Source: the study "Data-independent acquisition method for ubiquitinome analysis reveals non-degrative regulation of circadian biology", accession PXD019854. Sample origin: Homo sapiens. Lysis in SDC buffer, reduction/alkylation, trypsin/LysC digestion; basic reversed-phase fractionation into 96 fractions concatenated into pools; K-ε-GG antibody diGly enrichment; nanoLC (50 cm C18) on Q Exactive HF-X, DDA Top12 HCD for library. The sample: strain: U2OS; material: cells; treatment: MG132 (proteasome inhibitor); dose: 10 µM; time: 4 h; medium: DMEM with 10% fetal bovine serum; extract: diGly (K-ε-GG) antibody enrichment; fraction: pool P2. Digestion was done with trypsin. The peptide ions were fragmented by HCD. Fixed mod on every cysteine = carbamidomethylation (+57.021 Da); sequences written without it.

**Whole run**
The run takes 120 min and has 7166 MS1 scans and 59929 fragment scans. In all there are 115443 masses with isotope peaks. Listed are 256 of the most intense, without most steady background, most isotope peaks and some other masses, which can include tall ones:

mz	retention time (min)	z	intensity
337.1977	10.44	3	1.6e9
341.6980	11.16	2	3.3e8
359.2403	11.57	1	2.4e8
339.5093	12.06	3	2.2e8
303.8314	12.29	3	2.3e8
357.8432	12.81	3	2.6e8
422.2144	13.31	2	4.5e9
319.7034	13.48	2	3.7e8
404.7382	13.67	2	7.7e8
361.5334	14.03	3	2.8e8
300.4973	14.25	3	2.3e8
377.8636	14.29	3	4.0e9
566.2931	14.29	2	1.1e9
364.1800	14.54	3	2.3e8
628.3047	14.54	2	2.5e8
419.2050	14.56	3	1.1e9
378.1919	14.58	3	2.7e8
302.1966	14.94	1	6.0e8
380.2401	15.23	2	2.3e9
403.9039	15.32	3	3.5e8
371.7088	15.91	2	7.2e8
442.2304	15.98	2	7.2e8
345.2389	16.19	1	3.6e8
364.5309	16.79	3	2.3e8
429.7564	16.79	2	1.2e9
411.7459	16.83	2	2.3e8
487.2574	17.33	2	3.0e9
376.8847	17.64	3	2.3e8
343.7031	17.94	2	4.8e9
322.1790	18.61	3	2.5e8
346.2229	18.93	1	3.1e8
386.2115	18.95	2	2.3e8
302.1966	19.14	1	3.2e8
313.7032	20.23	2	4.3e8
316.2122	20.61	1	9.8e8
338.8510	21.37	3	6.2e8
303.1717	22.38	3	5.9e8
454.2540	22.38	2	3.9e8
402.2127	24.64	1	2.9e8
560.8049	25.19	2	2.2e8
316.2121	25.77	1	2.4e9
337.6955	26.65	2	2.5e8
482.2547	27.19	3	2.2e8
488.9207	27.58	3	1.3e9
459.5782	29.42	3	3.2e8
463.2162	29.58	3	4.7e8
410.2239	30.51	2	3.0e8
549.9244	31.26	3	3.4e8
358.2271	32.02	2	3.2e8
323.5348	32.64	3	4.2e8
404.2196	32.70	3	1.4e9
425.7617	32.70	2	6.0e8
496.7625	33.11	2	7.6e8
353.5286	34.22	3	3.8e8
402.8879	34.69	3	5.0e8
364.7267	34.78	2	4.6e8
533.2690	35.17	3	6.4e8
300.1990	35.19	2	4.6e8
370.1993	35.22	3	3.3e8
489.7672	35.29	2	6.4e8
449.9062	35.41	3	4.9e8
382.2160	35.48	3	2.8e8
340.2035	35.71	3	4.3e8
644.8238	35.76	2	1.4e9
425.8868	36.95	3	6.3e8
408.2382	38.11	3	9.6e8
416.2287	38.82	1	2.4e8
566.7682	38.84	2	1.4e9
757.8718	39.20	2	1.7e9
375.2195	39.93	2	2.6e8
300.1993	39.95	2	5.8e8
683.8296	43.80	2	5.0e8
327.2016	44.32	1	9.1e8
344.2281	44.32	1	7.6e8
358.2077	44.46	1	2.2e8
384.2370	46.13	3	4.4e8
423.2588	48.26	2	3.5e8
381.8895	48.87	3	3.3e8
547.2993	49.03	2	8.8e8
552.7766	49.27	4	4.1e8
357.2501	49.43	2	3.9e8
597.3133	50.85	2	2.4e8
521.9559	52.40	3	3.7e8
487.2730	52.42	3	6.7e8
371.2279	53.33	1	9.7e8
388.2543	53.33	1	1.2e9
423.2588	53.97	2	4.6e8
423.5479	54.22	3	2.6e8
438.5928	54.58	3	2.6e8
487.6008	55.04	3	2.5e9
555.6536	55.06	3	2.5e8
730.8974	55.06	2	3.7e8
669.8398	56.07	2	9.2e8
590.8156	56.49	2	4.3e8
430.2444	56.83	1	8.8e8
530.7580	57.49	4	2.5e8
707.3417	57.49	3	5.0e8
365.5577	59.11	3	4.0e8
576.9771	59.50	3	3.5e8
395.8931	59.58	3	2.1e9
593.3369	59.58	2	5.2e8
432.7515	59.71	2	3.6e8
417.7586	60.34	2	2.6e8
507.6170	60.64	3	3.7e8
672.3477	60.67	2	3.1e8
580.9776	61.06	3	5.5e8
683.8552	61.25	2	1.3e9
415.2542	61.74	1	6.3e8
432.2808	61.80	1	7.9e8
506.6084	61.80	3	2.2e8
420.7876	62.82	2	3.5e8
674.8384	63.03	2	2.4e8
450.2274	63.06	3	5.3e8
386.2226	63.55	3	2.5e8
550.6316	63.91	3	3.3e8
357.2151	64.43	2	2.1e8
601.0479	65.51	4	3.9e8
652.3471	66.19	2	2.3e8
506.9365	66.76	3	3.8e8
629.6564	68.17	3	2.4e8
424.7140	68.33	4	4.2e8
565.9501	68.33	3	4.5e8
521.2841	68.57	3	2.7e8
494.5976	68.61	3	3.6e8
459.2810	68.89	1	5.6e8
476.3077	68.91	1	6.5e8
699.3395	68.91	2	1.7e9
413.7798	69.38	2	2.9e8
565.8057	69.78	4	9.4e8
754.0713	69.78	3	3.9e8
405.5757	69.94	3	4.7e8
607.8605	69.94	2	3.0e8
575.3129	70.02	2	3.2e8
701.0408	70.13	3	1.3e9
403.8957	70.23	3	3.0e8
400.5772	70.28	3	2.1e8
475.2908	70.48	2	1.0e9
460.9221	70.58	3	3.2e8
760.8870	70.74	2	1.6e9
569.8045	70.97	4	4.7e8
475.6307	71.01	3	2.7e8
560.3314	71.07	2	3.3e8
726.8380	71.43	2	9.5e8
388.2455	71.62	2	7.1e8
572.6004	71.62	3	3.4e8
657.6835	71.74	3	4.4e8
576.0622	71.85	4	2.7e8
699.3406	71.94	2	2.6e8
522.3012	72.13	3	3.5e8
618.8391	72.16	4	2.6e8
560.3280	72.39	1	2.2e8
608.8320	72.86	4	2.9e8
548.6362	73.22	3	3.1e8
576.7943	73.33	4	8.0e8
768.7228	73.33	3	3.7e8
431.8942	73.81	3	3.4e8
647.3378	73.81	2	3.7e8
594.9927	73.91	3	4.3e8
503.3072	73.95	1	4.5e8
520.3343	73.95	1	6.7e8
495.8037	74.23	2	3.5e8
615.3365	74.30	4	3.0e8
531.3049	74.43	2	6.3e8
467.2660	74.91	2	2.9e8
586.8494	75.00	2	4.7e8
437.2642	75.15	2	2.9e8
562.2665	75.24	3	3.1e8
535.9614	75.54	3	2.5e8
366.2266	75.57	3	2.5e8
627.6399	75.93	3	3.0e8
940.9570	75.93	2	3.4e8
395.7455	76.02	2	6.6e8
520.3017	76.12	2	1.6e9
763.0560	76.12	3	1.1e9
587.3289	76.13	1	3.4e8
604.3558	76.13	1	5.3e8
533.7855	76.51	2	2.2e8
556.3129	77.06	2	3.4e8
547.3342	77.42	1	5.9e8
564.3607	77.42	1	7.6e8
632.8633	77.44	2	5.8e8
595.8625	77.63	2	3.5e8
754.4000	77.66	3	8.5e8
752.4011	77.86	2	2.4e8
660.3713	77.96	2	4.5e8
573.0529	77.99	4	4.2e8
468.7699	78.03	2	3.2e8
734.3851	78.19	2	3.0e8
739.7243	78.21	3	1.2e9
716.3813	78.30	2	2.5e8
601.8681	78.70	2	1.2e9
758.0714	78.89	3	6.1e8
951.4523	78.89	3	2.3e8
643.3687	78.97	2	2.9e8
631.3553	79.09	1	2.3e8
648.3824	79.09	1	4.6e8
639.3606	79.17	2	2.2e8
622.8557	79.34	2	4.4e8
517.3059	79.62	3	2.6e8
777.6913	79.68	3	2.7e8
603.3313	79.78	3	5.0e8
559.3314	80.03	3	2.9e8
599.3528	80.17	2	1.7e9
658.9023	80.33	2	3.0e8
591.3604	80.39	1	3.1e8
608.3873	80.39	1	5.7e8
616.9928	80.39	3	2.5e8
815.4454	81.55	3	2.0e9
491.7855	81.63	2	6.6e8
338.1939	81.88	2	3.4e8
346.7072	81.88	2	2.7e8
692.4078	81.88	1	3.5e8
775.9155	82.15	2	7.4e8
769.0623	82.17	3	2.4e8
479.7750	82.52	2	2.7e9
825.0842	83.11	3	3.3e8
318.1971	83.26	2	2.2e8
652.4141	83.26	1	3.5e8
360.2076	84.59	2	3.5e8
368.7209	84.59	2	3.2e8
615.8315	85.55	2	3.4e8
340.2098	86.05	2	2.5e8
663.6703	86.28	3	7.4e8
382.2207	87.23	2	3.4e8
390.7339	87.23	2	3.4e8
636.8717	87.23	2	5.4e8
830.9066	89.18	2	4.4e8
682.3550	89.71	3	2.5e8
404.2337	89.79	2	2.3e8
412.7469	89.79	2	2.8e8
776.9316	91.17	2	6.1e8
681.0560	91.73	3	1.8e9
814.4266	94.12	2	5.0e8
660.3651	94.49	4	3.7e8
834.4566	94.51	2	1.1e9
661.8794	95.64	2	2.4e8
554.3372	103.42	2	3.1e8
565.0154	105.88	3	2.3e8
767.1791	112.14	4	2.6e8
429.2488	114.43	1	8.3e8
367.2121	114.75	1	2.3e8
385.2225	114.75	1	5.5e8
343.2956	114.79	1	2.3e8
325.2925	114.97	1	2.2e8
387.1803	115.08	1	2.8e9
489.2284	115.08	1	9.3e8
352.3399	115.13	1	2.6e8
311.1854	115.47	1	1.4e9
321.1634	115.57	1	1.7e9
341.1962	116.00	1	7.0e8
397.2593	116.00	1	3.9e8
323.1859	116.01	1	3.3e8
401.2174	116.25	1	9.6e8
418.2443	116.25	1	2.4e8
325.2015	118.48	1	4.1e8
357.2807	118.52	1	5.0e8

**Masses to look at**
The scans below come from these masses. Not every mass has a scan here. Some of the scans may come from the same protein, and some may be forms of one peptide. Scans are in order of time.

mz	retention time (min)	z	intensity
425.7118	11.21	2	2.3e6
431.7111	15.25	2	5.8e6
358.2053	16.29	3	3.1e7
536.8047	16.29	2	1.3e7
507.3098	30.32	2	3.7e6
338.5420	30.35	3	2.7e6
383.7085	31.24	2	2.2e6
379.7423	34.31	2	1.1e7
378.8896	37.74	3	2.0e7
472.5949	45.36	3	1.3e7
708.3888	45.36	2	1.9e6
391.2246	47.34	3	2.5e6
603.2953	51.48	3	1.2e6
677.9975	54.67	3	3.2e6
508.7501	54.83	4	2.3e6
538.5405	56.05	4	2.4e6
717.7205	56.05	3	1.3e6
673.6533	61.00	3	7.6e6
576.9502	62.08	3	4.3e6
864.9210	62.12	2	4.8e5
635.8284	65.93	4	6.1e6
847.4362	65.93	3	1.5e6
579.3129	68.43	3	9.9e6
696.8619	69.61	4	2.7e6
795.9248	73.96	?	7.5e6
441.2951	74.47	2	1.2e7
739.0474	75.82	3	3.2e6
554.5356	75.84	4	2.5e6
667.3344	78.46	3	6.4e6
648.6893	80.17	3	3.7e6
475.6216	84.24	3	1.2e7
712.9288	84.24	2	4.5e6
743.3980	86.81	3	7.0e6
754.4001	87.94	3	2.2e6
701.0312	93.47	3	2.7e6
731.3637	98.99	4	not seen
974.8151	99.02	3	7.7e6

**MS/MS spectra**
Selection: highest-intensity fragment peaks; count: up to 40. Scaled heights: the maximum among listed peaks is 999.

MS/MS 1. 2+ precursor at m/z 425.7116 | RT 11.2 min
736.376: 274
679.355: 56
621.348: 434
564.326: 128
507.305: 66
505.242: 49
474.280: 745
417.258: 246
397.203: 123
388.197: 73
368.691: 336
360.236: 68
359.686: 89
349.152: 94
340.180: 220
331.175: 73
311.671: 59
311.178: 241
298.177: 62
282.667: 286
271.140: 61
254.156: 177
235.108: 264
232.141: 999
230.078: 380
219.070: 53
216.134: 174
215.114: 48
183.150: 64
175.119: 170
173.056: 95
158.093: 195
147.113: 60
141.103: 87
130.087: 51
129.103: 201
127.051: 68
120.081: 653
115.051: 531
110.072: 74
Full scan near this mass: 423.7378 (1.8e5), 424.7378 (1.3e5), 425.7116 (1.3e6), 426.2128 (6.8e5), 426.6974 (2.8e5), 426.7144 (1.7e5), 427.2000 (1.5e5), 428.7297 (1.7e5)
What each peak is: 232.141 (y2) | 474.280 (y3) | 120.081 (immonium F) | 115.051 (b2) | 621.348 (y4) | 230.078 (b3) | 368.691 (y5^2) | 736.376 (y5) | 311.178 (y4^2) | 158.093 (y1-NH3) | 175.119 (y1) | 397.203 (y6^2) | 173.056 (GD internal) | 359.686 (y5-H2O^2) | 388.197 (y6-H2O^2) | 505.242 (DFK(+114.04) internal) | 215.114 (y2-NH3)
Interpretation: GGDFK(+114.04)GR
ID confidence: confident
From: Transmembrane protein 209 (TMEM209, Q96SK2)

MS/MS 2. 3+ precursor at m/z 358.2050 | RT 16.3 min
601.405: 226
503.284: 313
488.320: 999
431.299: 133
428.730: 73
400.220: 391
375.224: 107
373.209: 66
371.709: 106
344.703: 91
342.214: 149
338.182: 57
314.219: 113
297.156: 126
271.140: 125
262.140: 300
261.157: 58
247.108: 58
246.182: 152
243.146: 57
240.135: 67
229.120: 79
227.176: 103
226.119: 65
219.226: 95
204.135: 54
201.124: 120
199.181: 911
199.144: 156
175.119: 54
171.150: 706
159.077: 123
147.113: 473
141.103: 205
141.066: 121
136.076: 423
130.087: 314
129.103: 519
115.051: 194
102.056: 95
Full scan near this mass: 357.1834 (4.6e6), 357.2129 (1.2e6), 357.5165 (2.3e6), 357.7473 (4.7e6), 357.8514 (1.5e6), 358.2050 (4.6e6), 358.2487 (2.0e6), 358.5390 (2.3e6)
What each peak is: 171.150 (a2) | 129.103 (y1-H2O) | 147.113 (y1) | 130.087 (y1-NH3) | 503.284 (y5) | 262.140 (y2) | 199.144 (b2) | 375.224 (y3) | 102.056 (immonium E) | 428.730 (y7-H2O^2)
Interpretation: VVEK(+114.04)GAIDK
ID confidence: confident
From: Paraneoplastic antigen Ma1 (PNMA1, Q8ND90)

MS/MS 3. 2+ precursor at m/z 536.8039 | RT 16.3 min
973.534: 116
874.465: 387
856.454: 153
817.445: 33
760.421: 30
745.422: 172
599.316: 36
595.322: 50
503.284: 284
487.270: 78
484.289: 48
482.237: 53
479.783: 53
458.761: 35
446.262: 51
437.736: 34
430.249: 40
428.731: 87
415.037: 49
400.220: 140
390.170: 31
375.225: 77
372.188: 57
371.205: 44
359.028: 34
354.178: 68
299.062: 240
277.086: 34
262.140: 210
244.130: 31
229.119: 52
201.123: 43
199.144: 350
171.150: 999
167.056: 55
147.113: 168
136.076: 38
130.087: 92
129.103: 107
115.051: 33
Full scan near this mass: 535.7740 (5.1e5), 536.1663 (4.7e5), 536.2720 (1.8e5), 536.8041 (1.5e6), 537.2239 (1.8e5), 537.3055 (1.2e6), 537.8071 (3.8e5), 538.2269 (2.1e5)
Same neutral mass as scan 2, at another charge and at about the same time. Shared peaks include that scan's b2, y1, y2, y3 and y5.
What each peak is: 171.150 (a2) | 874.465 (y7) | 199.144 (b2) | 503.284 (y5) | 262.140 (y2) | 745.422 (y6) | 147.113 (y1) | 856.454 (y7-H2O) | 973.534 (y8) | 129.103 (y1-H2O) | 130.087 (y1-NH3) | 428.731 (y7-H2O^2) | 487.270 (y8^2) | 375.225 (y3) | 354.178 (EK(+114.04)-H2O internal) | 372.188 (EK(+114.04) internal) | 229.119 (VE internal) | 446.262 (y4) | 484.289 (K(+114.04)GAI internal) | 371.205 (K(+114.04)GA internal) | 201.123 (VE-CO internal) | 437.736 (y7^2) | 244.130 (y2-H2O)
Interpretation: VVEK(+114.04)GAIDK
ID confidence: confident
From: Paraneoplastic antigen Ma1 (PNMA1, Q8ND90)

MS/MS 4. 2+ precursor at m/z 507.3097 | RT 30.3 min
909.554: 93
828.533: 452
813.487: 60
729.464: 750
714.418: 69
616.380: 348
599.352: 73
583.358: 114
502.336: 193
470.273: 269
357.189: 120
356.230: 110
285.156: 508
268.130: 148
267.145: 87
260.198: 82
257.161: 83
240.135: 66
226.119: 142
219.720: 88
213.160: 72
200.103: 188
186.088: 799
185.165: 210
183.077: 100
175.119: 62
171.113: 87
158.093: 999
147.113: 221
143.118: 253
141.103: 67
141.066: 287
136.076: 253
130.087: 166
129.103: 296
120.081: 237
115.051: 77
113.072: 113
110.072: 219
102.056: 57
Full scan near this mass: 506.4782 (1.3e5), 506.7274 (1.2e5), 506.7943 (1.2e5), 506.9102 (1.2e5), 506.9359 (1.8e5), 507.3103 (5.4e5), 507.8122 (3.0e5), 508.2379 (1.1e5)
What each peak is: 158.093 (a2) | 186.088 (b2) | 729.464 (y5) | 285.156 (b3) | 828.533 (y6) | 616.380 (y4) | 129.103 (y1-H2O) | 470.273 (LNK(+114.04) internal) | 143.118 (AV-CO internal) | 147.113 (y1) | 185.165 (VL-CO internal) | 502.336 (y3) | 130.087 (y1-NH3) | 268.130 (b3-NH3) | 357.189 (NK(+114.04) internal) | 583.358 (LNK(+114.04)L internal) | 356.230 (K(+114.04)L internal) | 171.113 (AV internal) | 267.145 (b3-H2O) | 257.161 (a3) | 260.198 (y2) | 599.352 (y4-NH3) | 213.160 (VL internal)
Interpretation: NAVLNK(+114.04)LK
ID confidence: confident
From: Transmembrane and coiled-coil domain-containing protein 3 (TMCO3, Q6UWJ1)

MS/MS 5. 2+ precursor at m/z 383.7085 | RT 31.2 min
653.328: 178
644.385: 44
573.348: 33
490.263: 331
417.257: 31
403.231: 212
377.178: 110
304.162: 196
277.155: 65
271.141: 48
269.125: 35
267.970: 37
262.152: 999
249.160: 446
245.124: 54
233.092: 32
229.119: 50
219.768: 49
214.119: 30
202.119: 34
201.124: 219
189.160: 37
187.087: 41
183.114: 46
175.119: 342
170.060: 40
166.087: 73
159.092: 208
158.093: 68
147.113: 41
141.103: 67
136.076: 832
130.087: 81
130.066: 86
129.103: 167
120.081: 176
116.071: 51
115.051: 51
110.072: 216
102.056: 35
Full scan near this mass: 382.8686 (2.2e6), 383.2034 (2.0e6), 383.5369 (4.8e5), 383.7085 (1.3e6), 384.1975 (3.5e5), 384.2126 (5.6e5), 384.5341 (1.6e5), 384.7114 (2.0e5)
What each peak is: none
Interpretation: unknown

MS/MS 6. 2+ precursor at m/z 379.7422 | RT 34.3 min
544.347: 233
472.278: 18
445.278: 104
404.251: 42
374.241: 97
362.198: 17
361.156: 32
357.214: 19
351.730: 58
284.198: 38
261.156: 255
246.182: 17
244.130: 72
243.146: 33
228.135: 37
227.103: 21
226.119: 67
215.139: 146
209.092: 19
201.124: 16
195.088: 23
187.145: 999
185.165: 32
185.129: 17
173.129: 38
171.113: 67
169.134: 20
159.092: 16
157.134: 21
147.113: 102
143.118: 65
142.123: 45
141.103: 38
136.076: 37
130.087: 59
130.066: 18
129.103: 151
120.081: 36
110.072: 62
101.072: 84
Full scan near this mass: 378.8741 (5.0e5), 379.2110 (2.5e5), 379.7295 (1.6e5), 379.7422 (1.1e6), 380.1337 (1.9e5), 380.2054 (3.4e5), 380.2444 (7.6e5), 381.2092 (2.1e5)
What each peak is: 187.145 (a2) | 261.156 (y2) | 544.347 (y5) | 129.103 (y1-H2O) | 215.139 (b2) | 445.278 (y4) | 147.113 (y1) | 374.241 (y3) | 244.130 (y2-NH3) | 171.113 (VA internal) | 143.118 (VA-CO internal) | 130.087 (y1-NH3) | 284.198 (IVA internal) | 228.135 (IN internal) | 243.146 (y2-H2O) | 157.134 (AI-CO internal) | 357.214 (y3-NH3) | 185.129 (AI internal)
Interpretation: TIVAINK
ID confidence: probable
From: Electron transfer flavoprotein subunit alpha, mitochondrial (ETFA, P13804)

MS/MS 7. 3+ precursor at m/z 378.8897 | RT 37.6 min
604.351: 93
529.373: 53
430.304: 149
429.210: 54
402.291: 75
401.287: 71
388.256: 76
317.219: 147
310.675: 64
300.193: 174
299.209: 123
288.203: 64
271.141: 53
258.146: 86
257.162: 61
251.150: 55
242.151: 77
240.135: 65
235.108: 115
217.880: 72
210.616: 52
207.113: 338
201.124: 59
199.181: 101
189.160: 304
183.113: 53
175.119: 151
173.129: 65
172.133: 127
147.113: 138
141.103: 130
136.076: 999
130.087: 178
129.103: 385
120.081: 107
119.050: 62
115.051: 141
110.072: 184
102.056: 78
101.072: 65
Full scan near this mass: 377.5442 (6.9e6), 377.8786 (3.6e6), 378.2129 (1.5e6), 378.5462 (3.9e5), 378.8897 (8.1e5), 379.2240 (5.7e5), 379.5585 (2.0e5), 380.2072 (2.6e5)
What each peak is: none
Interpretation: unidentified

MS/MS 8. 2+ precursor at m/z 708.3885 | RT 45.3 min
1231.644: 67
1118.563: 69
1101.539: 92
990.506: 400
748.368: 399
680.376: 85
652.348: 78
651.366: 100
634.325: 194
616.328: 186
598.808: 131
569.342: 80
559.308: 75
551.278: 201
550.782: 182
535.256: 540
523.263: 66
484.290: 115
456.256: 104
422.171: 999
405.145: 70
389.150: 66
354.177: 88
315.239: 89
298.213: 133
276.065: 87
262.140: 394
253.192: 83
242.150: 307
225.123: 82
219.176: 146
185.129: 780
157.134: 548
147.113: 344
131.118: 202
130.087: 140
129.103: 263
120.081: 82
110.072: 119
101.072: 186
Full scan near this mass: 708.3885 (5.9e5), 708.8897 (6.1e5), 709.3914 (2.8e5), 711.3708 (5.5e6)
What each peak is: 422.171 (y3) | 185.129 (b2) | 157.134 (a2) | 535.256 (y4) | 990.506 (y7) | 748.368 (y6) | 262.140 (y2) | 147.113 (y1) | 242.150 (LQ internal) | 129.103 (y1-H2O) | 551.278 (y8-NH3^2) | 634.325 (y5) | 101.072 (immonium Q) | 616.328 (y9^2) | 550.782 (y8-H2O^2) | 130.087 (y1-NH3) | 298.213 (b3) | 484.290 (LQK(+114.04) internal) | 456.256 (K(+114.04)NV internal) | 1101.539 (y8-NH3) | 276.065 (CD internal) | 569.342 (K(+114.04)NVI internal) | 405.145 (y3-NH3) | 1118.563 (y8) | 1231.644 (y9) | 389.150 (ICD internal)
Interpretation: LALQK(+114.04)NVICDK
ID confidence: confident
From: DnaJ homolog subfamily A member 1 (DNAJA1, P31689)

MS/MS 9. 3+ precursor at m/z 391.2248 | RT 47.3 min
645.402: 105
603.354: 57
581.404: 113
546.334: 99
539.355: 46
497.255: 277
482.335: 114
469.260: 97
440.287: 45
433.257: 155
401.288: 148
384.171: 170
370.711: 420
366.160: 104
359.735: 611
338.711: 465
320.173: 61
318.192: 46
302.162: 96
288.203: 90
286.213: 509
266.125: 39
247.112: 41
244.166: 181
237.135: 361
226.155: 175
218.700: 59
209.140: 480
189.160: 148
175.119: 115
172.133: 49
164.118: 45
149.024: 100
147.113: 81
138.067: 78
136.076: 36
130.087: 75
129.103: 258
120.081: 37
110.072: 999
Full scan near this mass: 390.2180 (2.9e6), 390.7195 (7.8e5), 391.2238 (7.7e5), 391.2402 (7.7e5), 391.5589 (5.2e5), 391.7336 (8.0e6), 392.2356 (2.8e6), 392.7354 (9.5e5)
What each peak is: none
Interpretation: unidentified

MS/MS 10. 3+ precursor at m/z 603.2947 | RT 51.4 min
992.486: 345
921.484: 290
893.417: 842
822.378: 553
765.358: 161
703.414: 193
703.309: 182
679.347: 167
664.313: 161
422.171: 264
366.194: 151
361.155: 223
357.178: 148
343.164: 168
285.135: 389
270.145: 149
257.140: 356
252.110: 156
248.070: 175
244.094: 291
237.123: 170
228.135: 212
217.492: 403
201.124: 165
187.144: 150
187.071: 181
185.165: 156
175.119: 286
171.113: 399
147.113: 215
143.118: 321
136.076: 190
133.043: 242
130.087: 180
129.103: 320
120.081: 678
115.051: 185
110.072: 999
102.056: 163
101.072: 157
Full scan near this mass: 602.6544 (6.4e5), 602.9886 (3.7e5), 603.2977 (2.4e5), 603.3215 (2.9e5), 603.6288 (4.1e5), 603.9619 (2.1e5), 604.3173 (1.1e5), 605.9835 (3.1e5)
What each peak is: 893.417 (y7) | 822.378 (y6) | 171.113 (b2) | 992.486 (y8) | 143.118 (a2) | 129.103 (y1-H2O) | 244.094 (GGE internal) | 422.171 (y3) | 133.043 (immonium C(cam)) | 361.155 (SCL internal) | 147.113 (y1) | 228.135 (b3) | 703.309 (b7) | 130.087 (y1-NH3) | 343.164 (GGEV internal) | 102.056 (immonium E) | 664.313 (y4) | 765.358 (y5) | 357.178 (b4)
Interpretation: LGGEVSCLVAGTK(+114.04)CDK
ID confidence: confident
From: Electron transfer flavoprotein subunit alpha, mitochondrial (ETFA, P13804)

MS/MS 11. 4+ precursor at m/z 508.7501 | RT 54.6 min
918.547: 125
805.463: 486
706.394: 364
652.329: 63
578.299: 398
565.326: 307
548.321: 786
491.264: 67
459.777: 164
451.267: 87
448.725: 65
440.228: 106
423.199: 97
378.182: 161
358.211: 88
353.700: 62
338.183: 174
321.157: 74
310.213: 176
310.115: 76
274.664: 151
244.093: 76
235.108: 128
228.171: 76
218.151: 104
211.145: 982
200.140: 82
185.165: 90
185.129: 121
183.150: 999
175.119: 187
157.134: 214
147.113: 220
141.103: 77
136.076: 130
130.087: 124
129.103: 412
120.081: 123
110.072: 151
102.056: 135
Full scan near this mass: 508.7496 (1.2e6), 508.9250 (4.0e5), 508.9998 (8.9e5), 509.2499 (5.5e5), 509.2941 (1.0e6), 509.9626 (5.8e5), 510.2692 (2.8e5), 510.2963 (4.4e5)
What each peak is: 548.321 (y4) | 175.119 (y1) | 338.183 (y2) | 110.072 (immonium H) | 274.664 (y4^2) | 102.056 (immonium E) | 136.076 (immonium Y) | 423.199 (b4) | 451.267 (y3) | 310.115 (b3) | 321.157 (y2-NH3)
Interpretation: HGDIK(+114.04)CVLNEGM(+15.99)PIYR
ID confidence: probable
From: DnaJ homolog subfamily A member 1 (DNAJA1, P31689)

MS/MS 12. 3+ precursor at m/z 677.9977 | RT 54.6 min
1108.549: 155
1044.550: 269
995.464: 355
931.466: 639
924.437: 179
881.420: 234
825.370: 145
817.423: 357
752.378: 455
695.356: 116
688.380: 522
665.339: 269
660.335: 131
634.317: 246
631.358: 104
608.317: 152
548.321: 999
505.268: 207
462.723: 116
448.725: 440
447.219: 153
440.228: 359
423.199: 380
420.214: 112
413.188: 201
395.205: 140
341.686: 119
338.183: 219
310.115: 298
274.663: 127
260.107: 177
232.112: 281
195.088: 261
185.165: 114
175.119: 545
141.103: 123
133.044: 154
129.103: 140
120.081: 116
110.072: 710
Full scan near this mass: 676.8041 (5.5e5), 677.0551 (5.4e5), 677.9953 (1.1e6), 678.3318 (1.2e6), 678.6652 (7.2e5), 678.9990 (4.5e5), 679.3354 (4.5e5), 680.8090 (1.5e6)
Same neutral mass as scan 11, at another charge and at about the same time. The peaks in common include scan 11's b3, b4, y1, y2, y4 and y4^2.
What each peak is: 548.321 (y4) | 110.072 (immonium H) | 931.466 (y8-CH4SO) | 175.119 (y1) | 688.380 (y6-CH4SO) | 752.378 (y6) | 423.199 (b4) | 817.423 (y7-CH4SO) | 995.464 (y8) | 310.115 (b3) | 232.112 (CV-CO internal) | 665.339 (b5) | 1044.550 (y9-CH4SO) | 195.088 (b2) | 881.420 (y7) | 338.183 (y2) | 413.188 (b6^2) | 924.437 (b7) | 260.107 (CV internal) | 1108.549 (y9) | 133.044 (immonium C(cam)) | 825.370 (b6) | 395.205 (a4) | 274.663 (y4^2) | 462.723 (b7^2) | 695.356 (y5) | 631.358 (y5-CH4SO)
Interpretation: HGDIK(+114.04)CVLNEGM(+15.99)PIYR
ID confidence: confident
From: DnaJ homolog subfamily A member 1 (DNAJA1, P31689)

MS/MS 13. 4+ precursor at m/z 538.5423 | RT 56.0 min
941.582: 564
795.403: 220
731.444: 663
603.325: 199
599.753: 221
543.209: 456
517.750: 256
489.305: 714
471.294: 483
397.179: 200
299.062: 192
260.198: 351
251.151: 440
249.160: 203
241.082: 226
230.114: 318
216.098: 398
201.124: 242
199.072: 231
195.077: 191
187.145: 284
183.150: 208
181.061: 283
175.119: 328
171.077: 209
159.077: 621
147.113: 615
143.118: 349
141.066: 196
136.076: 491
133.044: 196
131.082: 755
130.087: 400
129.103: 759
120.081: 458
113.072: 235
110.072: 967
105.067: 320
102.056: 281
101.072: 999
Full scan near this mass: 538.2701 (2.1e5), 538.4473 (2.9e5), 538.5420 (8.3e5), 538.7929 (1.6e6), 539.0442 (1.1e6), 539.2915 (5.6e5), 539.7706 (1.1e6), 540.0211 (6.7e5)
What each peak is: 101.072 (immonium Q) | 110.072 (immonium H) | 129.103 (y1-H2O) | 131.082 (a2) | 489.305 (y4) | 731.444 (y5) | 159.077 (b2) | 147.113 (y1) | 941.582 (y7) | 471.294 (y7^2) | 251.151 (IH internal) | 130.087 (y1-NH3) | 216.098 (SQ internal) | 260.198 (y2) | 230.114 (TQ internal) | 102.056 (immonium E) | 141.066 (b2-H2O)
Interpretation: ASQESTDIHLQPLK(+114.04)TQLK
ID confidence: probable
From: Zinc finger protein 397 (ZNF397, Q8NF99)

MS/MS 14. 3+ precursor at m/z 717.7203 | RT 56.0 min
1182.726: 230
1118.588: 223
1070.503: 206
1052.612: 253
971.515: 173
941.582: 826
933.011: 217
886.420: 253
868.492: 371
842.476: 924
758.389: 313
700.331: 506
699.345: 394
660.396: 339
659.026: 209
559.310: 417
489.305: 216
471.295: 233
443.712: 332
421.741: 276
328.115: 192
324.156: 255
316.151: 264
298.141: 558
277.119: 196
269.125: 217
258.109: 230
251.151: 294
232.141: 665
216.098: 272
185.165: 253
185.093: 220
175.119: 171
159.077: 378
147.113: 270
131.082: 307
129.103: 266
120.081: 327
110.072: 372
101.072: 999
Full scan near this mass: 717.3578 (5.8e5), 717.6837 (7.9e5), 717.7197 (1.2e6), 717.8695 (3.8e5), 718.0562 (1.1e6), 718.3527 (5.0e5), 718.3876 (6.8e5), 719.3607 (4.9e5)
Same neutral mass as scan 13, at another charge and at about the same time. Shared peaks include that scan's b2, y1, y4, y7 and y7^2.
What each peak is: 101.072 (immonium Q) | 941.582 (y7) | 159.077 (b2) | 110.072 (immonium H) | 868.492 (y14^2) | 660.396 (y10^2) | 131.082 (a2) | 147.113 (y1) | 129.103 (y1-H2O) | 1052.612 (y8-NH3) | 471.295 (y7^2) | 1182.726 (y9) | 933.011 (y15^2) | 269.125 (b3-H2O) | 489.305 (y4)
Interpretation: ASQESTDIHLQPLK(+114.04)TQLK
ID confidence: probable
From: Zinc finger protein 397 (ZNF397, Q8NF99)

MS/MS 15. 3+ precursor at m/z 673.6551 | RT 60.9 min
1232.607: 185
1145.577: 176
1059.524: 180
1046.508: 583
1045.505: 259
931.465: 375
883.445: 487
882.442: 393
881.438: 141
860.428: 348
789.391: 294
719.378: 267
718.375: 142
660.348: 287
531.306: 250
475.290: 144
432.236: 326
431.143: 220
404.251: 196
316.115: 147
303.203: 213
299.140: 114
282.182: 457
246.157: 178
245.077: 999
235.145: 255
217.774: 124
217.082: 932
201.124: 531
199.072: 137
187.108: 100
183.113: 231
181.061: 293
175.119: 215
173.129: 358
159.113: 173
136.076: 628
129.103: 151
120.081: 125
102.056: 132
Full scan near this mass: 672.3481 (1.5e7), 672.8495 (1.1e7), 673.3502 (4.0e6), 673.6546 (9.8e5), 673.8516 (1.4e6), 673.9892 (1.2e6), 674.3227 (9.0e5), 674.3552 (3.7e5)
What each peak is: 245.077 (b2) | 217.082 (a2) | 201.124 (LS internal) | 931.465 (y8) | 173.129 (LS-CO internal) | 860.428 (y7) | 432.236 (y3) | 789.391 (y6) | 660.348 (y5) | 531.306 (y4) | 183.113 (LS-H2O internal) | 431.143 (b4) | 175.119 (y1) | 1059.524 (y9) | 246.157 (y2) | 316.115 (b3) | 102.056 (immonium E)
Interpretation: DEADLSSK(+114.04)QAAEEVWAR
ID confidence: confident
From: Transmembrane protein 209 (TMEM209, Q96SK2)

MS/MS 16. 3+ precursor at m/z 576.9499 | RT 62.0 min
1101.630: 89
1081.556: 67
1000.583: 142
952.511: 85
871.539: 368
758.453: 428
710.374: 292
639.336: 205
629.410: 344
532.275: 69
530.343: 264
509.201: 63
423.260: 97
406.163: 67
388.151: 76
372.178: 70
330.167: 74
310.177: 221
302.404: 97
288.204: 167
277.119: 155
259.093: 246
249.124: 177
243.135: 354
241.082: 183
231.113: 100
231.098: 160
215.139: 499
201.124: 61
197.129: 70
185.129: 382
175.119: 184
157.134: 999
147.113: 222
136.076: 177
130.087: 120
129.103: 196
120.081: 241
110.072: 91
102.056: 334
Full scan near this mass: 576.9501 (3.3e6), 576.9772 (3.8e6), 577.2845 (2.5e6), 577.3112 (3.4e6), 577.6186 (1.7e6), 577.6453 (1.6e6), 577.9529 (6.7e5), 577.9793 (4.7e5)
What each peak is: 215.139 (a2) | 243.135 (b2) | 102.056 (immonium E) | 710.374 (y6) | 120.081 (immonium F) | 147.113 (y1) | 310.177 (y2) | 639.336 (y5) | 129.103 (y1-H2O) | 136.076 (immonium Y) | 130.087 (y1-NH3) | 423.260 (y3) | 952.511 (y7) | 388.151 (EEF-H2O internal) | 330.167 (SEL internal) | 372.178 (b3) | 532.275 (y8-H2O^2) | 406.163 (EEF internal) | 1081.556 (y8)
Interpretation: LEEFEEK(+114.04)ASELYK
ID confidence: confident
From: Protein diaphanous homolog 3 (DIAPH3, Q9NSV4)

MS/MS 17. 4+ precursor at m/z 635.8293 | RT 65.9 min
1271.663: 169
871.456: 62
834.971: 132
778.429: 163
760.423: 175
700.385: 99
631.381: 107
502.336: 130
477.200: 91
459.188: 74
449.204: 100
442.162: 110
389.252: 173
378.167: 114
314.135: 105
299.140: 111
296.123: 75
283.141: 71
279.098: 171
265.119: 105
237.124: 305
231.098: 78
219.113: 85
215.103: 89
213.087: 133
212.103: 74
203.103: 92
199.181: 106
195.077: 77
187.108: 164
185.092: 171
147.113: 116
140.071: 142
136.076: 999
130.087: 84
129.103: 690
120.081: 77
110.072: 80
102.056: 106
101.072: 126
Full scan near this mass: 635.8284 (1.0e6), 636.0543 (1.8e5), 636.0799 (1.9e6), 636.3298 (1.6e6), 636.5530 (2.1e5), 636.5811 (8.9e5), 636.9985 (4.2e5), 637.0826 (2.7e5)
What each peak is: 136.076 (immonium Y) | 129.103 (y1-H2O) | 237.124 (TY-CO internal) | 760.423 (y5) | 389.252 (y2) | 279.098 (YD internal) | 1271.663 (y10) | 187.108 (DV-CO internal) | 778.429 (y13^2) | 213.087 (b2-H2O) | 834.971 (y14^2) | 502.336 (y3) | 101.072 (immonium Q) | 147.113 (y1) | 378.167 (YDV internal) | 442.162 (YYD internal) | 631.381 (y4) | 102.056 (a1) | 314.135 (b3-H2O) | 265.119 (TY internal) | 700.385 (y11^2) | 203.103 (a2) | 477.200 (b4-H2O) | 215.103 (DV internal) | 130.087 (y1-NH3) | 231.098 (b2) | 212.103 (PN internal) | 283.141 (PNA internal) | 871.456 (y6-NH3)
Interpretation: ETTYYDVLGVKPNATQEELK(+114.04)K
ID confidence: confident
From: DnaJ homolog subfamily A member 1 (DNAJA1, P31689)

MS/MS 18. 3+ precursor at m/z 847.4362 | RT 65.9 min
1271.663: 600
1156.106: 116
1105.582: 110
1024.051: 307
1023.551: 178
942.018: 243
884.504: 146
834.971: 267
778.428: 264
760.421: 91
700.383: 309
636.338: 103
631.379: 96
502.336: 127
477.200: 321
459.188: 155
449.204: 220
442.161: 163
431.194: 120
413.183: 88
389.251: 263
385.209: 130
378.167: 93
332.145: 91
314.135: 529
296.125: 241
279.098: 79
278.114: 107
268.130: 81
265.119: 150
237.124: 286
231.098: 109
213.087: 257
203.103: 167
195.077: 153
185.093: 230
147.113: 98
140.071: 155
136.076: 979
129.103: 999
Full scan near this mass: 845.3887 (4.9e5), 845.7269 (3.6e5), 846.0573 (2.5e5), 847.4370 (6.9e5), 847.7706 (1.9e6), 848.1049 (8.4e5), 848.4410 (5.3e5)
Same neutral mass as scan 17, in a different charge state and at about the same time. Shared peaks include scan 17's y2, y3, y4, y5, y10, y11^2, y13^2 and y14^2.
What each peak is: 129.103 (y1-H2O) | 136.076 (immonium Y) | 1271.663 (y10) | 314.135 (b3-H2O) | 477.200 (b4-H2O) | 700.383 (y11^2) | 1024.051 (y17^2 13C) | 237.124 (TY-CO internal) | 834.971 (y14^2) | 778.428 (y13^2) | 389.251 (y2) | 213.087 (b2-H2O) | 942.018 (y16^2) | 1023.551 (y17^2) | 203.103 (a2) | 442.161 (YYD internal) | 265.119 (TY internal) | 884.504 (y15^2) | 385.209 (DVLG internal) | 502.336 (y3) | 231.098 (b2) | 636.338 (y10^2) | 147.113 (y1) | 631.379 (y4) | 378.167 (YDV internal) | 332.145 (b3) | 760.421 (y5) | 279.098 (YD internal)
Interpretation: ETTYYDVLGVKPNATQEELK(+114.04)K
ID confidence: confident
From: DnaJ homolog subfamily A member 1 (DNAJA1, P31689)

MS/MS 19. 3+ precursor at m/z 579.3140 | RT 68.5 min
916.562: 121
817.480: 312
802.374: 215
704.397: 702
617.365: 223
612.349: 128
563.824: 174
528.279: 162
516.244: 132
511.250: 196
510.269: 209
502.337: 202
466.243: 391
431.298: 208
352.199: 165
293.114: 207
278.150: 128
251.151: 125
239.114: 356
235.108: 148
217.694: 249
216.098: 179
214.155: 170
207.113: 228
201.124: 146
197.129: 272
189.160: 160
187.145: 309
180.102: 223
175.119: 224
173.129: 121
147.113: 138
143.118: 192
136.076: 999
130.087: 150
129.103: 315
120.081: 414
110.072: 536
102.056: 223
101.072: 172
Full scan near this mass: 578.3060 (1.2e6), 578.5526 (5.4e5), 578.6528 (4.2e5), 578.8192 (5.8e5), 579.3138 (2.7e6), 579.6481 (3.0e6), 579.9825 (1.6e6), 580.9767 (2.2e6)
What each peak is: 136.076 (immonium Y) | 704.397 (y6) | 817.480 (y7) | 175.119 (y1) | 617.365 (y5) | 802.374 (b7-H2O) | 510.269 (b5-H2O) | 431.298 (y3) | 502.337 (y4) | 511.250 (b5-NH3) | 101.072 (a1) | 214.155 (a2) | 528.279 (b5) | 916.562 (y8)
Interpretation: QISQAYEVLSDAKKR
ID confidence: probable
From: DnaJ homolog subfamily A member 1 (DNAJA1, P31689)

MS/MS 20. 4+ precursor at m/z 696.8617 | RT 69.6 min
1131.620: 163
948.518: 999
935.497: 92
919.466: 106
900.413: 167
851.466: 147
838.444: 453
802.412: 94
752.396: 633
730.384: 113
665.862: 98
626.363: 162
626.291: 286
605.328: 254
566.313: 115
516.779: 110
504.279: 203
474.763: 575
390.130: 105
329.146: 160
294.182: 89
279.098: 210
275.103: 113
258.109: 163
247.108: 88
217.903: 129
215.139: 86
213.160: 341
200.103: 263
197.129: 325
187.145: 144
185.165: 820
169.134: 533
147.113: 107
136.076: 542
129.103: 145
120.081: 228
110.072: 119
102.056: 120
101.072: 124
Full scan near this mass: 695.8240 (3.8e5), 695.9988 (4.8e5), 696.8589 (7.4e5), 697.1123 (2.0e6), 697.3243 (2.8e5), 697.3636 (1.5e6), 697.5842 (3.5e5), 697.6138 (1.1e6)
What each peak is: 948.518 (y7) | 185.165 (a2) | 752.396 (y5) | 474.763 (y7^2) | 136.076 (immonium Y) | 169.134 (PV-CO internal) | 838.444 (b7) | 213.160 (b2) | 197.129 (PV internal) | 200.103 (AQ internal) | 605.328 (y4) | 120.081 (immonium F) | 279.098 (YD internal) | 504.279 (y3) | 1131.620 (b10) | 258.109 (EQ internal) | 626.363 (b5) | 329.146 (AQE internal) | 851.466 (y6) | 129.103 (y1-H2O) | 101.072 (immonium Q) | 102.056 (immonium E) | 566.313 (b10^2) | 730.384 (b13^2) | 516.779 (b9^2) | 147.113 (y1) | 665.862 (b12^2) | 802.412 (PVFTK(+114.04)D internal) | 935.497 (b8) | 294.182 (PPV internal)
Interpretation: VIEQRPDPPVAQEYDVPVFTK(+114.04)DK
ID confidence: confident
From: GATOR1 complex protein NPRL2 (NPRL2, Q8WTW4)

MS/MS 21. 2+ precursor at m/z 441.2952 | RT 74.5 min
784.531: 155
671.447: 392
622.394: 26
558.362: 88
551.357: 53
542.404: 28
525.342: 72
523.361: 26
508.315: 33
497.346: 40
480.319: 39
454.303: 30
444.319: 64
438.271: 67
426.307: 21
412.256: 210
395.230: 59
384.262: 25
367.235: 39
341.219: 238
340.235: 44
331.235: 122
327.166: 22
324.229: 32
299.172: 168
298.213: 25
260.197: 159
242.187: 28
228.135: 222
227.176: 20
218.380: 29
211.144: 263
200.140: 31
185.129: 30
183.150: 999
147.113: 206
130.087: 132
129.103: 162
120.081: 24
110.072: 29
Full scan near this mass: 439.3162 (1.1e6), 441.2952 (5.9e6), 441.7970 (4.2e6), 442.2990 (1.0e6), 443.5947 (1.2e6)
What each peak is: 183.150 (a2) | 671.447 (y6) | 211.144 (b2) | 341.219 (ILN internal) | 228.135 (LN internal) | 412.256 (LNLA internal) | 147.113 (y1) | 299.172 (NLA internal) | 129.103 (y1-H2O) | 260.197 (y2) | 784.531 (y7) | 130.087 (y1-NH3) | 331.235 (y3) | 558.362 (y5) | 438.271 (b4) | 444.319 (y4) | 551.357 (b5) | 324.229 (b3) | 200.140 (LN-CO internal) | 185.129 (LA internal) | 454.303 (ILNL internal) | 242.187 (y2-H2O) | 622.394 (b6) | 523.361 (a5) | 298.213 (LAL internal) | 426.307 (y4-H2O) | 227.176 (IL internal)
Interpretation: PILNLALK
ID confidence: confident
From: Focadhesin (FOCAD, Q5VW36)

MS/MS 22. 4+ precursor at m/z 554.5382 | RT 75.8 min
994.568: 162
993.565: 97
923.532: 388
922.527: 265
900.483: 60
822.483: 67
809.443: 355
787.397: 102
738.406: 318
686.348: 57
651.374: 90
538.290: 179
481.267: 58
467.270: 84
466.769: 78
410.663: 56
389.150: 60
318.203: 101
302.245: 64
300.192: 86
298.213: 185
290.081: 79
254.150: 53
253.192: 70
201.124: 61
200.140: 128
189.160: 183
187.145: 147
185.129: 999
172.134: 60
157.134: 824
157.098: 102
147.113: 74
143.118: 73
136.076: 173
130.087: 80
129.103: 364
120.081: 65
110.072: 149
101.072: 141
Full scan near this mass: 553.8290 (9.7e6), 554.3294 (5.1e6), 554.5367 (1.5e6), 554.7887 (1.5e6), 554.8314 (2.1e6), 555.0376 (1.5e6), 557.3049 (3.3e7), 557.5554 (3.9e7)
What each peak is: 129.103 (y1-H2O) | 110.072 (immonium H) | 200.140 (a2) | 787.397 (y7) | 130.087 (y1-NH3) | 147.113 (y1) | 900.483 (y8) | 686.348 (y6)
Interpretation: NLK(+114.04)CIALCEVITSSDLHK
ID confidence: possible
From: Protein mono-ADP-ribosyltransferase PARP8 (PARP8, Q8N3A8), if the peptide is right

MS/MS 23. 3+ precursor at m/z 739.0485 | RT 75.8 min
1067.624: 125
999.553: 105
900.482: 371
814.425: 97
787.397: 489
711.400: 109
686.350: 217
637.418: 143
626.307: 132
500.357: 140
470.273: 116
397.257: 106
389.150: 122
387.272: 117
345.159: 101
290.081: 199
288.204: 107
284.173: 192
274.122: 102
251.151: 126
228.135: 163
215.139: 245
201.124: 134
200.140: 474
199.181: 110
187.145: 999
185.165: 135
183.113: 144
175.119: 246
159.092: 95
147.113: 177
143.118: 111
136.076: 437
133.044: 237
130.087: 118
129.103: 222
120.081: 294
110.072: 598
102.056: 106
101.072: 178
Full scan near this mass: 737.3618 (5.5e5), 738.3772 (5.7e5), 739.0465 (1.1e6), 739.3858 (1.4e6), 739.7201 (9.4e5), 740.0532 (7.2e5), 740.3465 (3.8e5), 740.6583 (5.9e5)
What each peak is: 110.072 (immonium H) | 787.397 (y7) | 200.140 (a2) | 900.482 (y8) | 133.044 (immonium C(cam)) | 129.103 (y1-H2O) | 686.350 (y6) | 284.173 (y2) | 147.113 (y1) | 228.135 (b2) | 389.150 (CEV internal) | 130.087 (y1-NH3) | 470.273 (b3) | 102.056 (immonium E) | 397.257 (y3) | 999.553 (y9) | 345.159 (CIA internal) | 814.425 (b6)
Interpretation: NLK(+114.04)CIALCEVITSSDLHK
ID confidence: confident
From: Protein mono-ADP-ribosyltransferase PARP8 (PARP8, Q8N3A8)

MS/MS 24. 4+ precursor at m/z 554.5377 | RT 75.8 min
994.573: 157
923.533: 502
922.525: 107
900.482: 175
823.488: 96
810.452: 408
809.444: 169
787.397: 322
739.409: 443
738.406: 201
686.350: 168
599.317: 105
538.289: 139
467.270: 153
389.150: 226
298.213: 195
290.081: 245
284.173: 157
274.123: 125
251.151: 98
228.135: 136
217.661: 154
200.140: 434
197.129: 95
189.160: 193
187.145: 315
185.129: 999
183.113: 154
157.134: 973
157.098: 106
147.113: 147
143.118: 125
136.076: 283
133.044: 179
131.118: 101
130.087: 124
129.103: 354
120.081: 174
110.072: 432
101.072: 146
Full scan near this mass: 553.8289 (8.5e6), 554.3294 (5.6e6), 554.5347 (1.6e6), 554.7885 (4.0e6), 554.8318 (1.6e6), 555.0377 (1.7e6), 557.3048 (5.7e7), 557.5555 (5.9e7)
The same neutral mass as scan 23, at another charge and at about the same time. Recurring here: scan 23's b2, y1, y2, y6, y7 and y8.
What each peak is: 200.140 (a2) | 110.072 (immonium H) | 129.103 (y1-H2O) | 787.397 (y7) | 389.150 (CEV internal) | 298.213 (IAL internal) | 133.044 (immonium C(cam)) | 900.482 (y8) | 686.350 (y6) | 284.173 (y2) | 147.113 (y1) | 228.135 (b2) | 130.087 (y1-NH3) | 599.317 (y5)
Interpretation: NLK(+114.04)CIALCEVITSSDLHK
ID confidence: probable
From: Protein mono-ADP-ribosyltransferase PARP8 (PARP8, Q8N3A8)

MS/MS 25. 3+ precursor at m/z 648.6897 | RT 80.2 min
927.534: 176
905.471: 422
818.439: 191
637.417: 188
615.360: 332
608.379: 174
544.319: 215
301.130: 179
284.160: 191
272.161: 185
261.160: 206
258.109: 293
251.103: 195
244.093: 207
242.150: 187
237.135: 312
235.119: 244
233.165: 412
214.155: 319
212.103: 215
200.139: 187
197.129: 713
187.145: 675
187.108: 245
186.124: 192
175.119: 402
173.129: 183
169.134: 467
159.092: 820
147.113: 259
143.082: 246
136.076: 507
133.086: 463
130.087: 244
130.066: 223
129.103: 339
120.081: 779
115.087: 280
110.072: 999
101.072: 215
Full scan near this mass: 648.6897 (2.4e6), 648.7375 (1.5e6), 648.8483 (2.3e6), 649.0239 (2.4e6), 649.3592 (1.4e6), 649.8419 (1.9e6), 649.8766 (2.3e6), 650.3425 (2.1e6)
What each peak is: 159.092 (immonium W) | 905.471 (y7) | 129.103 (y1-H2O) | 214.155 (a2) | 147.113 (y1) | 130.087 (y1-NH3) | 101.072 (a1) | 818.439 (y6) | 242.150 (b2) | 272.161 (ITG internal) | 608.379 (b6-H2O)
Interpretation: QITGLLWNLSSNDK(+114.04)LK
ID confidence: probable
From: Isoform 1 of Plakophilin-2 (PKP2, Q99959-2)

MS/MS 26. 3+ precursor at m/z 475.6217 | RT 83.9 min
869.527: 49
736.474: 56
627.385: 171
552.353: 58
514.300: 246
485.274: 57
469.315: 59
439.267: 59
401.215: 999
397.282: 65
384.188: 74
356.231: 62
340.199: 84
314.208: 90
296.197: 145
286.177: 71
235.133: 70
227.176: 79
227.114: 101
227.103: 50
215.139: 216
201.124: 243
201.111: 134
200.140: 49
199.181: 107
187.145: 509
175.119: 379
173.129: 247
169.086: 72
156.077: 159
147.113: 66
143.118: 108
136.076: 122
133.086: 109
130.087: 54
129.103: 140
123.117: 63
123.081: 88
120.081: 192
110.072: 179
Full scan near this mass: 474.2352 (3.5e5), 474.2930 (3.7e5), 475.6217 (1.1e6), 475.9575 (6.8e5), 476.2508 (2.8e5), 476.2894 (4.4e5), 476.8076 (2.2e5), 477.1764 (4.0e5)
What each peak is: 401.215 (y3) | 175.119 (y1) | 173.129 (a2) | 514.300 (y4) | 201.124 (b2) | 627.385 (y5) | 296.197 (b3-H2O) | 201.111 (y3^2) | 199.181 (LL-CO internal) | 314.208 (b3) | 227.176 (LL internal) | 384.188 (y3-NH3) | 356.231 (K(+114.04)L internal) | 469.315 (K(+114.04)LL internal) | 485.274 (LEK(+114.04) internal) | 227.103 (PE internal) | 869.527 (y6)
Interpretation: LSLLEK(+114.04)LLPER
ID confidence: confident
From: DnaJ homolog subfamily A member 1 (DNAJA1, P31689)

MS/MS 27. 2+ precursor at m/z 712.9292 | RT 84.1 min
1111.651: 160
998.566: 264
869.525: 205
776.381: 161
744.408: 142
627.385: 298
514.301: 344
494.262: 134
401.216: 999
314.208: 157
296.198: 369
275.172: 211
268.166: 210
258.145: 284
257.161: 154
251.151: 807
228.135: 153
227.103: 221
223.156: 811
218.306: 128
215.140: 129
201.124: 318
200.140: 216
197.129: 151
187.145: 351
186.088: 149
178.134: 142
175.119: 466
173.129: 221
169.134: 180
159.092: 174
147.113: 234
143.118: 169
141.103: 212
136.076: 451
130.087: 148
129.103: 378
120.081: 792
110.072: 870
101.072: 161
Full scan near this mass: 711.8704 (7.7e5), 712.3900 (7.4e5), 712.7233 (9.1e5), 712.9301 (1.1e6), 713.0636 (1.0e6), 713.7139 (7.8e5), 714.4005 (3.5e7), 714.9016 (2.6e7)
Same neutral mass as scan 26, in a different charge state and at about the same time. Shared peaks include that scan's b2, b3, y1, y3, y4, y5 and y6.
What each peak is: 401.216 (y3) | 175.119 (y1) | 296.198 (b3-H2O) | 514.301 (y4) | 201.124 (b2) | 627.385 (y5) | 998.566 (y7) | 173.129 (a2) | 869.525 (y6) | 1111.651 (y8) | 314.208 (b3)
Interpretation: LSLLEK(+114.04)LLPER
ID confidence: confident
From: DnaJ homolog subfamily A member 1 (DNAJA1, P31689)

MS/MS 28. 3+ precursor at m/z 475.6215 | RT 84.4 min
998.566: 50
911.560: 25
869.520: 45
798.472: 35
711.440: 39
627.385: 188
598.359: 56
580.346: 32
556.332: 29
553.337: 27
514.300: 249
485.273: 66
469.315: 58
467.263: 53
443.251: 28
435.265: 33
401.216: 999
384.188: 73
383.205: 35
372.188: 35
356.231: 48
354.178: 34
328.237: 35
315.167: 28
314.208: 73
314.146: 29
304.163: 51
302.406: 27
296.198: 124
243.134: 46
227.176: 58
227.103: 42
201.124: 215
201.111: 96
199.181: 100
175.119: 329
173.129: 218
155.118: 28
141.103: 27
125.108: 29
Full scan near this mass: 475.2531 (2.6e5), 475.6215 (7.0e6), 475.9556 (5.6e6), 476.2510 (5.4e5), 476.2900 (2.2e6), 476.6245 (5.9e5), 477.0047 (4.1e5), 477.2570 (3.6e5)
Same precursor as scan 26. The peaks in common include that scan's b2, b3, y1, y3, y3^2, y4, y5 and y6.
What each peak is: 401.216 (y3) | 175.119 (y1) | 514.300 (y4) | 173.129 (a2) | 201.124 (b2) | 627.385 (y5) | 296.198 (b3-H2O) | 199.181 (LL-CO internal) | 201.111 (y3^2) | 384.188 (y3-NH3) | 314.208 (b3) | 485.273 (LEK(+114.04) internal) | 227.176 (LL internal) | 469.315 (K(+114.04)LL internal) | 598.359 (LLEK(+114.04) internal) | 467.263 (LEK(+114.04)-H2O internal) | 304.163 (y2) | 998.566 (y7) | 356.231 (K(+114.04)L internal) | 243.134 (LE internal) | 869.520 (y6) | 227.103 (PE internal) | 328.237 (K(+114.04)L-CO internal) | 798.472 (b6) | 383.205 (y3-H2O) | 372.188 (EK(+114.04) internal) | 354.178 (EK(+114.04)-H2O internal) | 435.265 (y6^2) | 556.332 (b5) | 443.251 (SLLE internal) | 911.560 (b7)
Interpretation: LSLLEK(+114.04)LLPER
ID confidence: confident
From: DnaJ homolog subfamily A member 1 (DNAJA1, P31689)

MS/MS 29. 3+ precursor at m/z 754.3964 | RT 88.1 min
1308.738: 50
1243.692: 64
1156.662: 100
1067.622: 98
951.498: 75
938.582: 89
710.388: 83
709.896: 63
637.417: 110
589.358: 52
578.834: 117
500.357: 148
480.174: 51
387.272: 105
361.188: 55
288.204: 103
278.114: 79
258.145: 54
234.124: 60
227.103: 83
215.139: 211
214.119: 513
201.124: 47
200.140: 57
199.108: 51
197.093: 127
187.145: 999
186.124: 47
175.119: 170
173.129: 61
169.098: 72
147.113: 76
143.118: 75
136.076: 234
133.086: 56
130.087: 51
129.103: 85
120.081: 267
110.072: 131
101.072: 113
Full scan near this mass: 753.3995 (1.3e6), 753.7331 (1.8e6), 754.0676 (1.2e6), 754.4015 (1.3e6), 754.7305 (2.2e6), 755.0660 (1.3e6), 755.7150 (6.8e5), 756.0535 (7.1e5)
What each peak is: 214.119 (b2) | 120.081 (immonium F) | 197.093 (b2-NH3) | 578.834 (y9^2) | 1156.662 (y9) | 129.103 (y1-H2O) | 147.113 (y1) | 1243.692 (y10) | 361.188 (b3) | 258.145 (y2-H2O) | 589.358 (y5) | 130.087 (y1-NH3) | 186.124 (a2)
Interpretation: VNFPENGFLSPDK(+114.04)LSLLEK
ID confidence: probable
From: DnaJ homolog subfamily A member 1 (DNAJA1, P31689)

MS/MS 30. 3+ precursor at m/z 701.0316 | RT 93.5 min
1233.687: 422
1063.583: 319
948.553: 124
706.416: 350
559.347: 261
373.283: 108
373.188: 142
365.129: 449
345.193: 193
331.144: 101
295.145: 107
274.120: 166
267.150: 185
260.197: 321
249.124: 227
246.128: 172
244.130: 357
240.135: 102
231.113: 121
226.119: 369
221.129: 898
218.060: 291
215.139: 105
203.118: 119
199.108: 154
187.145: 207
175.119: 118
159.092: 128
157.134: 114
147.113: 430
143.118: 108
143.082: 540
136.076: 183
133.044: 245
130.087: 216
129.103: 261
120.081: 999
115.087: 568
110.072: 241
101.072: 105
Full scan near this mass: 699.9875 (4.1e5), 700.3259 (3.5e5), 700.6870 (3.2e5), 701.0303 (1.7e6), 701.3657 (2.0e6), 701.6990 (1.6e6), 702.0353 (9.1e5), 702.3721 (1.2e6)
What each peak is: 120.081 (immonium F) | 221.129 (TF-CO internal) | 115.087 (a2) | 143.082 (b2) | 365.129 (FGC internal) | 147.113 (y1) | 1233.687 (y10) | 226.119 (b3-H2O) | 244.130 (b3) | 706.416 (y6) | 260.197 (y2) | 1063.583 (y8) | 218.060 (GC internal) | 559.347 (y5) | 129.103 (y1-H2O) | 133.044 (immonium C(cam)) | 249.124 (TF internal) | 130.087 (y1-NH3) | 187.145 (y3^2) | 267.150 (FF-CO internal) | 373.188 (b4-H2O) | 948.553 (y7) | 231.113 (TF-H2O internal) | 373.283 (y3) | 295.145 (FF internal) | 331.144 (GCI internal)
Interpretation: AATFFGCIGIDK(+114.04)FGEILK
ID confidence: confident
From: Adenosine kinase (ADK, P55263)

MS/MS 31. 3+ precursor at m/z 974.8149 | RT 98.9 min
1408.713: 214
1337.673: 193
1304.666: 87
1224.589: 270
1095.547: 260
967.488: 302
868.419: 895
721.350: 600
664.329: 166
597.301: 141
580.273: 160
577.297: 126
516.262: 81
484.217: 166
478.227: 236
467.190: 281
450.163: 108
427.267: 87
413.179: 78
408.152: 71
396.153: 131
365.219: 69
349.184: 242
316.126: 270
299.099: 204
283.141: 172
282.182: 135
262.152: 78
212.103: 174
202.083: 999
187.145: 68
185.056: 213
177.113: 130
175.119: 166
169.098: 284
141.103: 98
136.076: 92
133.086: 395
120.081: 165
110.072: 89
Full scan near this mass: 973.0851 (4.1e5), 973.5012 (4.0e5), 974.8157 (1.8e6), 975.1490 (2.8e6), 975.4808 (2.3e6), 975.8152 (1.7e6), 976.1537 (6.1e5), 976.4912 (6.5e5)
What each peak is: 202.083 (b2) | 868.419 (y8) | 721.350 (y7) | 967.488 (y9) | 169.098 (PA internal) | 467.190 (b5-NH3) | 1224.589 (y11) | 316.126 (b3) | 1095.547 (y10) | 349.184 (y3) | 478.227 (y4) | 1408.713 (y13) | 185.056 (b2-NH3) | 299.099 (b3-NH3) | 1337.673 (y12) | 212.103 (NP internal) | 283.141 (NPA internal) | 664.329 (y6) | 175.119 (y1) | 484.217 (b5) | 120.081 (immonium F) | 580.273 (b6-NH3) | 597.301 (b6) | 282.182 (PAI internal) | 396.153 (b4-NH3) | 577.297 (y5) | 141.103 (PA-CO internal) | 427.267 (LK(+114.04)A internal) | 516.262 (CLK(+114.04) internal) | 262.152 (y2) | 413.179 (b4)
Interpretation: SNNPAITTAECLK(+114.04)ALEQVFGSVESSR
ID confidence: confident
From: Paraneoplastic antigen Ma1 (PNMA1, Q8ND90)

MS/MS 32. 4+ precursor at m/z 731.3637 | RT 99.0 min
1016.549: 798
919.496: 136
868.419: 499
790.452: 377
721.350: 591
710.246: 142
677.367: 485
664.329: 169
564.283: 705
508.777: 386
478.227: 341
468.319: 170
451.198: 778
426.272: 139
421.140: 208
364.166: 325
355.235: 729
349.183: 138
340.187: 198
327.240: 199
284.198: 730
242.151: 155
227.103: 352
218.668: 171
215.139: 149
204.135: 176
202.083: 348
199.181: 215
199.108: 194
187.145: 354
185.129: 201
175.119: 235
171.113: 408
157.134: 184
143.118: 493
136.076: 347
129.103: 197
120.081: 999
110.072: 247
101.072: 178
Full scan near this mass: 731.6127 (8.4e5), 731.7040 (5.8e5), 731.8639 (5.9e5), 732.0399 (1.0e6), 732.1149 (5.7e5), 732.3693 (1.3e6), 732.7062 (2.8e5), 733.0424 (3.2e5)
Same neutral mass as scan 31, at another charge and at about the same time. Shared peaks include scan 31's b2, y1, y3, y4, y6, y7 and y8.
What each peak is: 120.081 (immonium F) | 721.350 (y7) | 868.419 (y8) | 202.083 (b2) | 478.227 (y4) | 175.119 (y1) | 101.072 (immonium Q) | 664.329 (y6) | 349.183 (y3)
Interpretation: SNNPAITTAECLK(+114.04)ALEQVFGSVESSR
ID confidence: probable
From: Paraneoplastic antigen Ma1 (PNMA1, Q8ND90)

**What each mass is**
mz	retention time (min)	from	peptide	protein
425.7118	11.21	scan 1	GGDFK(+114.04)GR	TMEM209
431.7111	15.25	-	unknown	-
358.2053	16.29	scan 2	VVEK(+114.04)GAIDK	PNMA1
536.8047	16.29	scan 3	VVEK(+114.04)GAIDK	PNMA1
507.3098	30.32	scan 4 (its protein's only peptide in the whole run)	NAVLNK(+114.04)LK	TMCO3 (rests on one peptide)
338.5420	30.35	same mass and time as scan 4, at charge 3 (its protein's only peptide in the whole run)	NAVLNK(+114.04)LK	TMCO3 (rests on one peptide)
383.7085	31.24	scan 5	unknown	-
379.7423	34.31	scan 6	TIVAINK	ETFA
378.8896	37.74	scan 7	unknown	-
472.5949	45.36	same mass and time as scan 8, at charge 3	LALQK(+114.04)NVICDK	DNAJA1
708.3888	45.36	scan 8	LALQK(+114.04)NVICDK	DNAJA1
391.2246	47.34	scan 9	unknown	-
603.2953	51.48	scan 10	LGGEVSCLVAGTK(+114.04)CDK	ETFA
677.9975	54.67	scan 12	HGDIK(+114.04)CVLNEGM(+15.99)PIYR	DNAJA1
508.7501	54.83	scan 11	HGDIK(+114.04)CVLNEGM(+15.99)PIYR	DNAJA1
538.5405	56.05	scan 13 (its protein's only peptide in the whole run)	ASQESTDIHLQPLK(+114.04)TQLK	ZNF397 (rests on one peptide)
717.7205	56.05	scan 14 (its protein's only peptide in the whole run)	ASQESTDIHLQPLK(+114.04)TQLK	ZNF397 (rests on one peptide)
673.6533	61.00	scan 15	DEADLSSK(+114.04)QAAEEVWAR	TMEM209
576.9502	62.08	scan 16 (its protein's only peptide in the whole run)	LEEFEEK(+114.04)ASELYK	DIAPH3 (rests on one peptide)
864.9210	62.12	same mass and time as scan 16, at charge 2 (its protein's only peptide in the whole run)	LEEFEEK(+114.04)ASELYK	DIAPH3 (rests on one peptide)
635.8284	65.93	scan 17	ETTYYDVLGVKPNATQEELK(+114.04)K	DNAJA1
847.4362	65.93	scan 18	ETTYYDVLGVKPNATQEELK(+114.04)K	DNAJA1
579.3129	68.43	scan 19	QISQAYEVLSDAKKR	DNAJA1
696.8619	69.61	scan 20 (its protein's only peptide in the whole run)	VIEQRPDPPVAQEYDVPVFTK(+114.04)DK	NPRL2 (rests on one peptide)
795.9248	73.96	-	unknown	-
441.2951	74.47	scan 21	PILNLALK	FOCAD
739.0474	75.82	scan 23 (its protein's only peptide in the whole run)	NLK(+114.04)CIALCEVITSSDLHK	PARP8 (rests on one peptide)
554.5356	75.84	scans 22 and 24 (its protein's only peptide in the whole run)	NLK(+114.04)CIALCEVITSSDLHK	PARP8 (rests on one peptide)
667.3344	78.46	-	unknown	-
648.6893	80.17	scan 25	QITGLLWNLSSNDK(+114.04)LK	PKP2
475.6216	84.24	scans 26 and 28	LSLLEK(+114.04)LLPER	DNAJA1
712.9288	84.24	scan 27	LSLLEK(+114.04)LLPER	DNAJA1
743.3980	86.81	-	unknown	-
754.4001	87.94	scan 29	VNFPENGFLSPDK(+114.04)LSLLEK	DNAJA1
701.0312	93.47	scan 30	AATFFGCIGIDK(+114.04)FGEILK	ADK
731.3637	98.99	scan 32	SNNPAITTAECLK(+114.04)ALEQVFGSVESSR	PNMA1
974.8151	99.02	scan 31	SNNPAITTAECLK(+114.04)ALEQVFGSVESSR	PNMA1

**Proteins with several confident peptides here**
- Scans 1 and 15: 2 peptides of Transmembrane protein 209 (TMEM209, Q96SK2). These scans cover residues 305-321 and 431-437 of its 561 residues.
- Scans 2, 3, 31 and 32: 2 peptides of Paraneoplastic antigen Ma1 (PNMA1, Q8ND90). These scans cover residues 219-244 and 275-283 of its 353 residues.
- Scans 6 and 10: 2 peptides of Electron transfer flavoprotein subunit alpha, mitochondrial (ETFA, P13804). These scans cover residues 47-62 and 295-301 of its 333 residues.
- Scans 8, 11, 12, 17, 18, 19, 26, 27, 28 and 29: 6 peptides of DnaJ homolog subfamily A member 1 (DNAJA1, P31689). These scans cover residues 4-24, 47-61, 126-136, 297-312 and 326-349 of its 397 residues.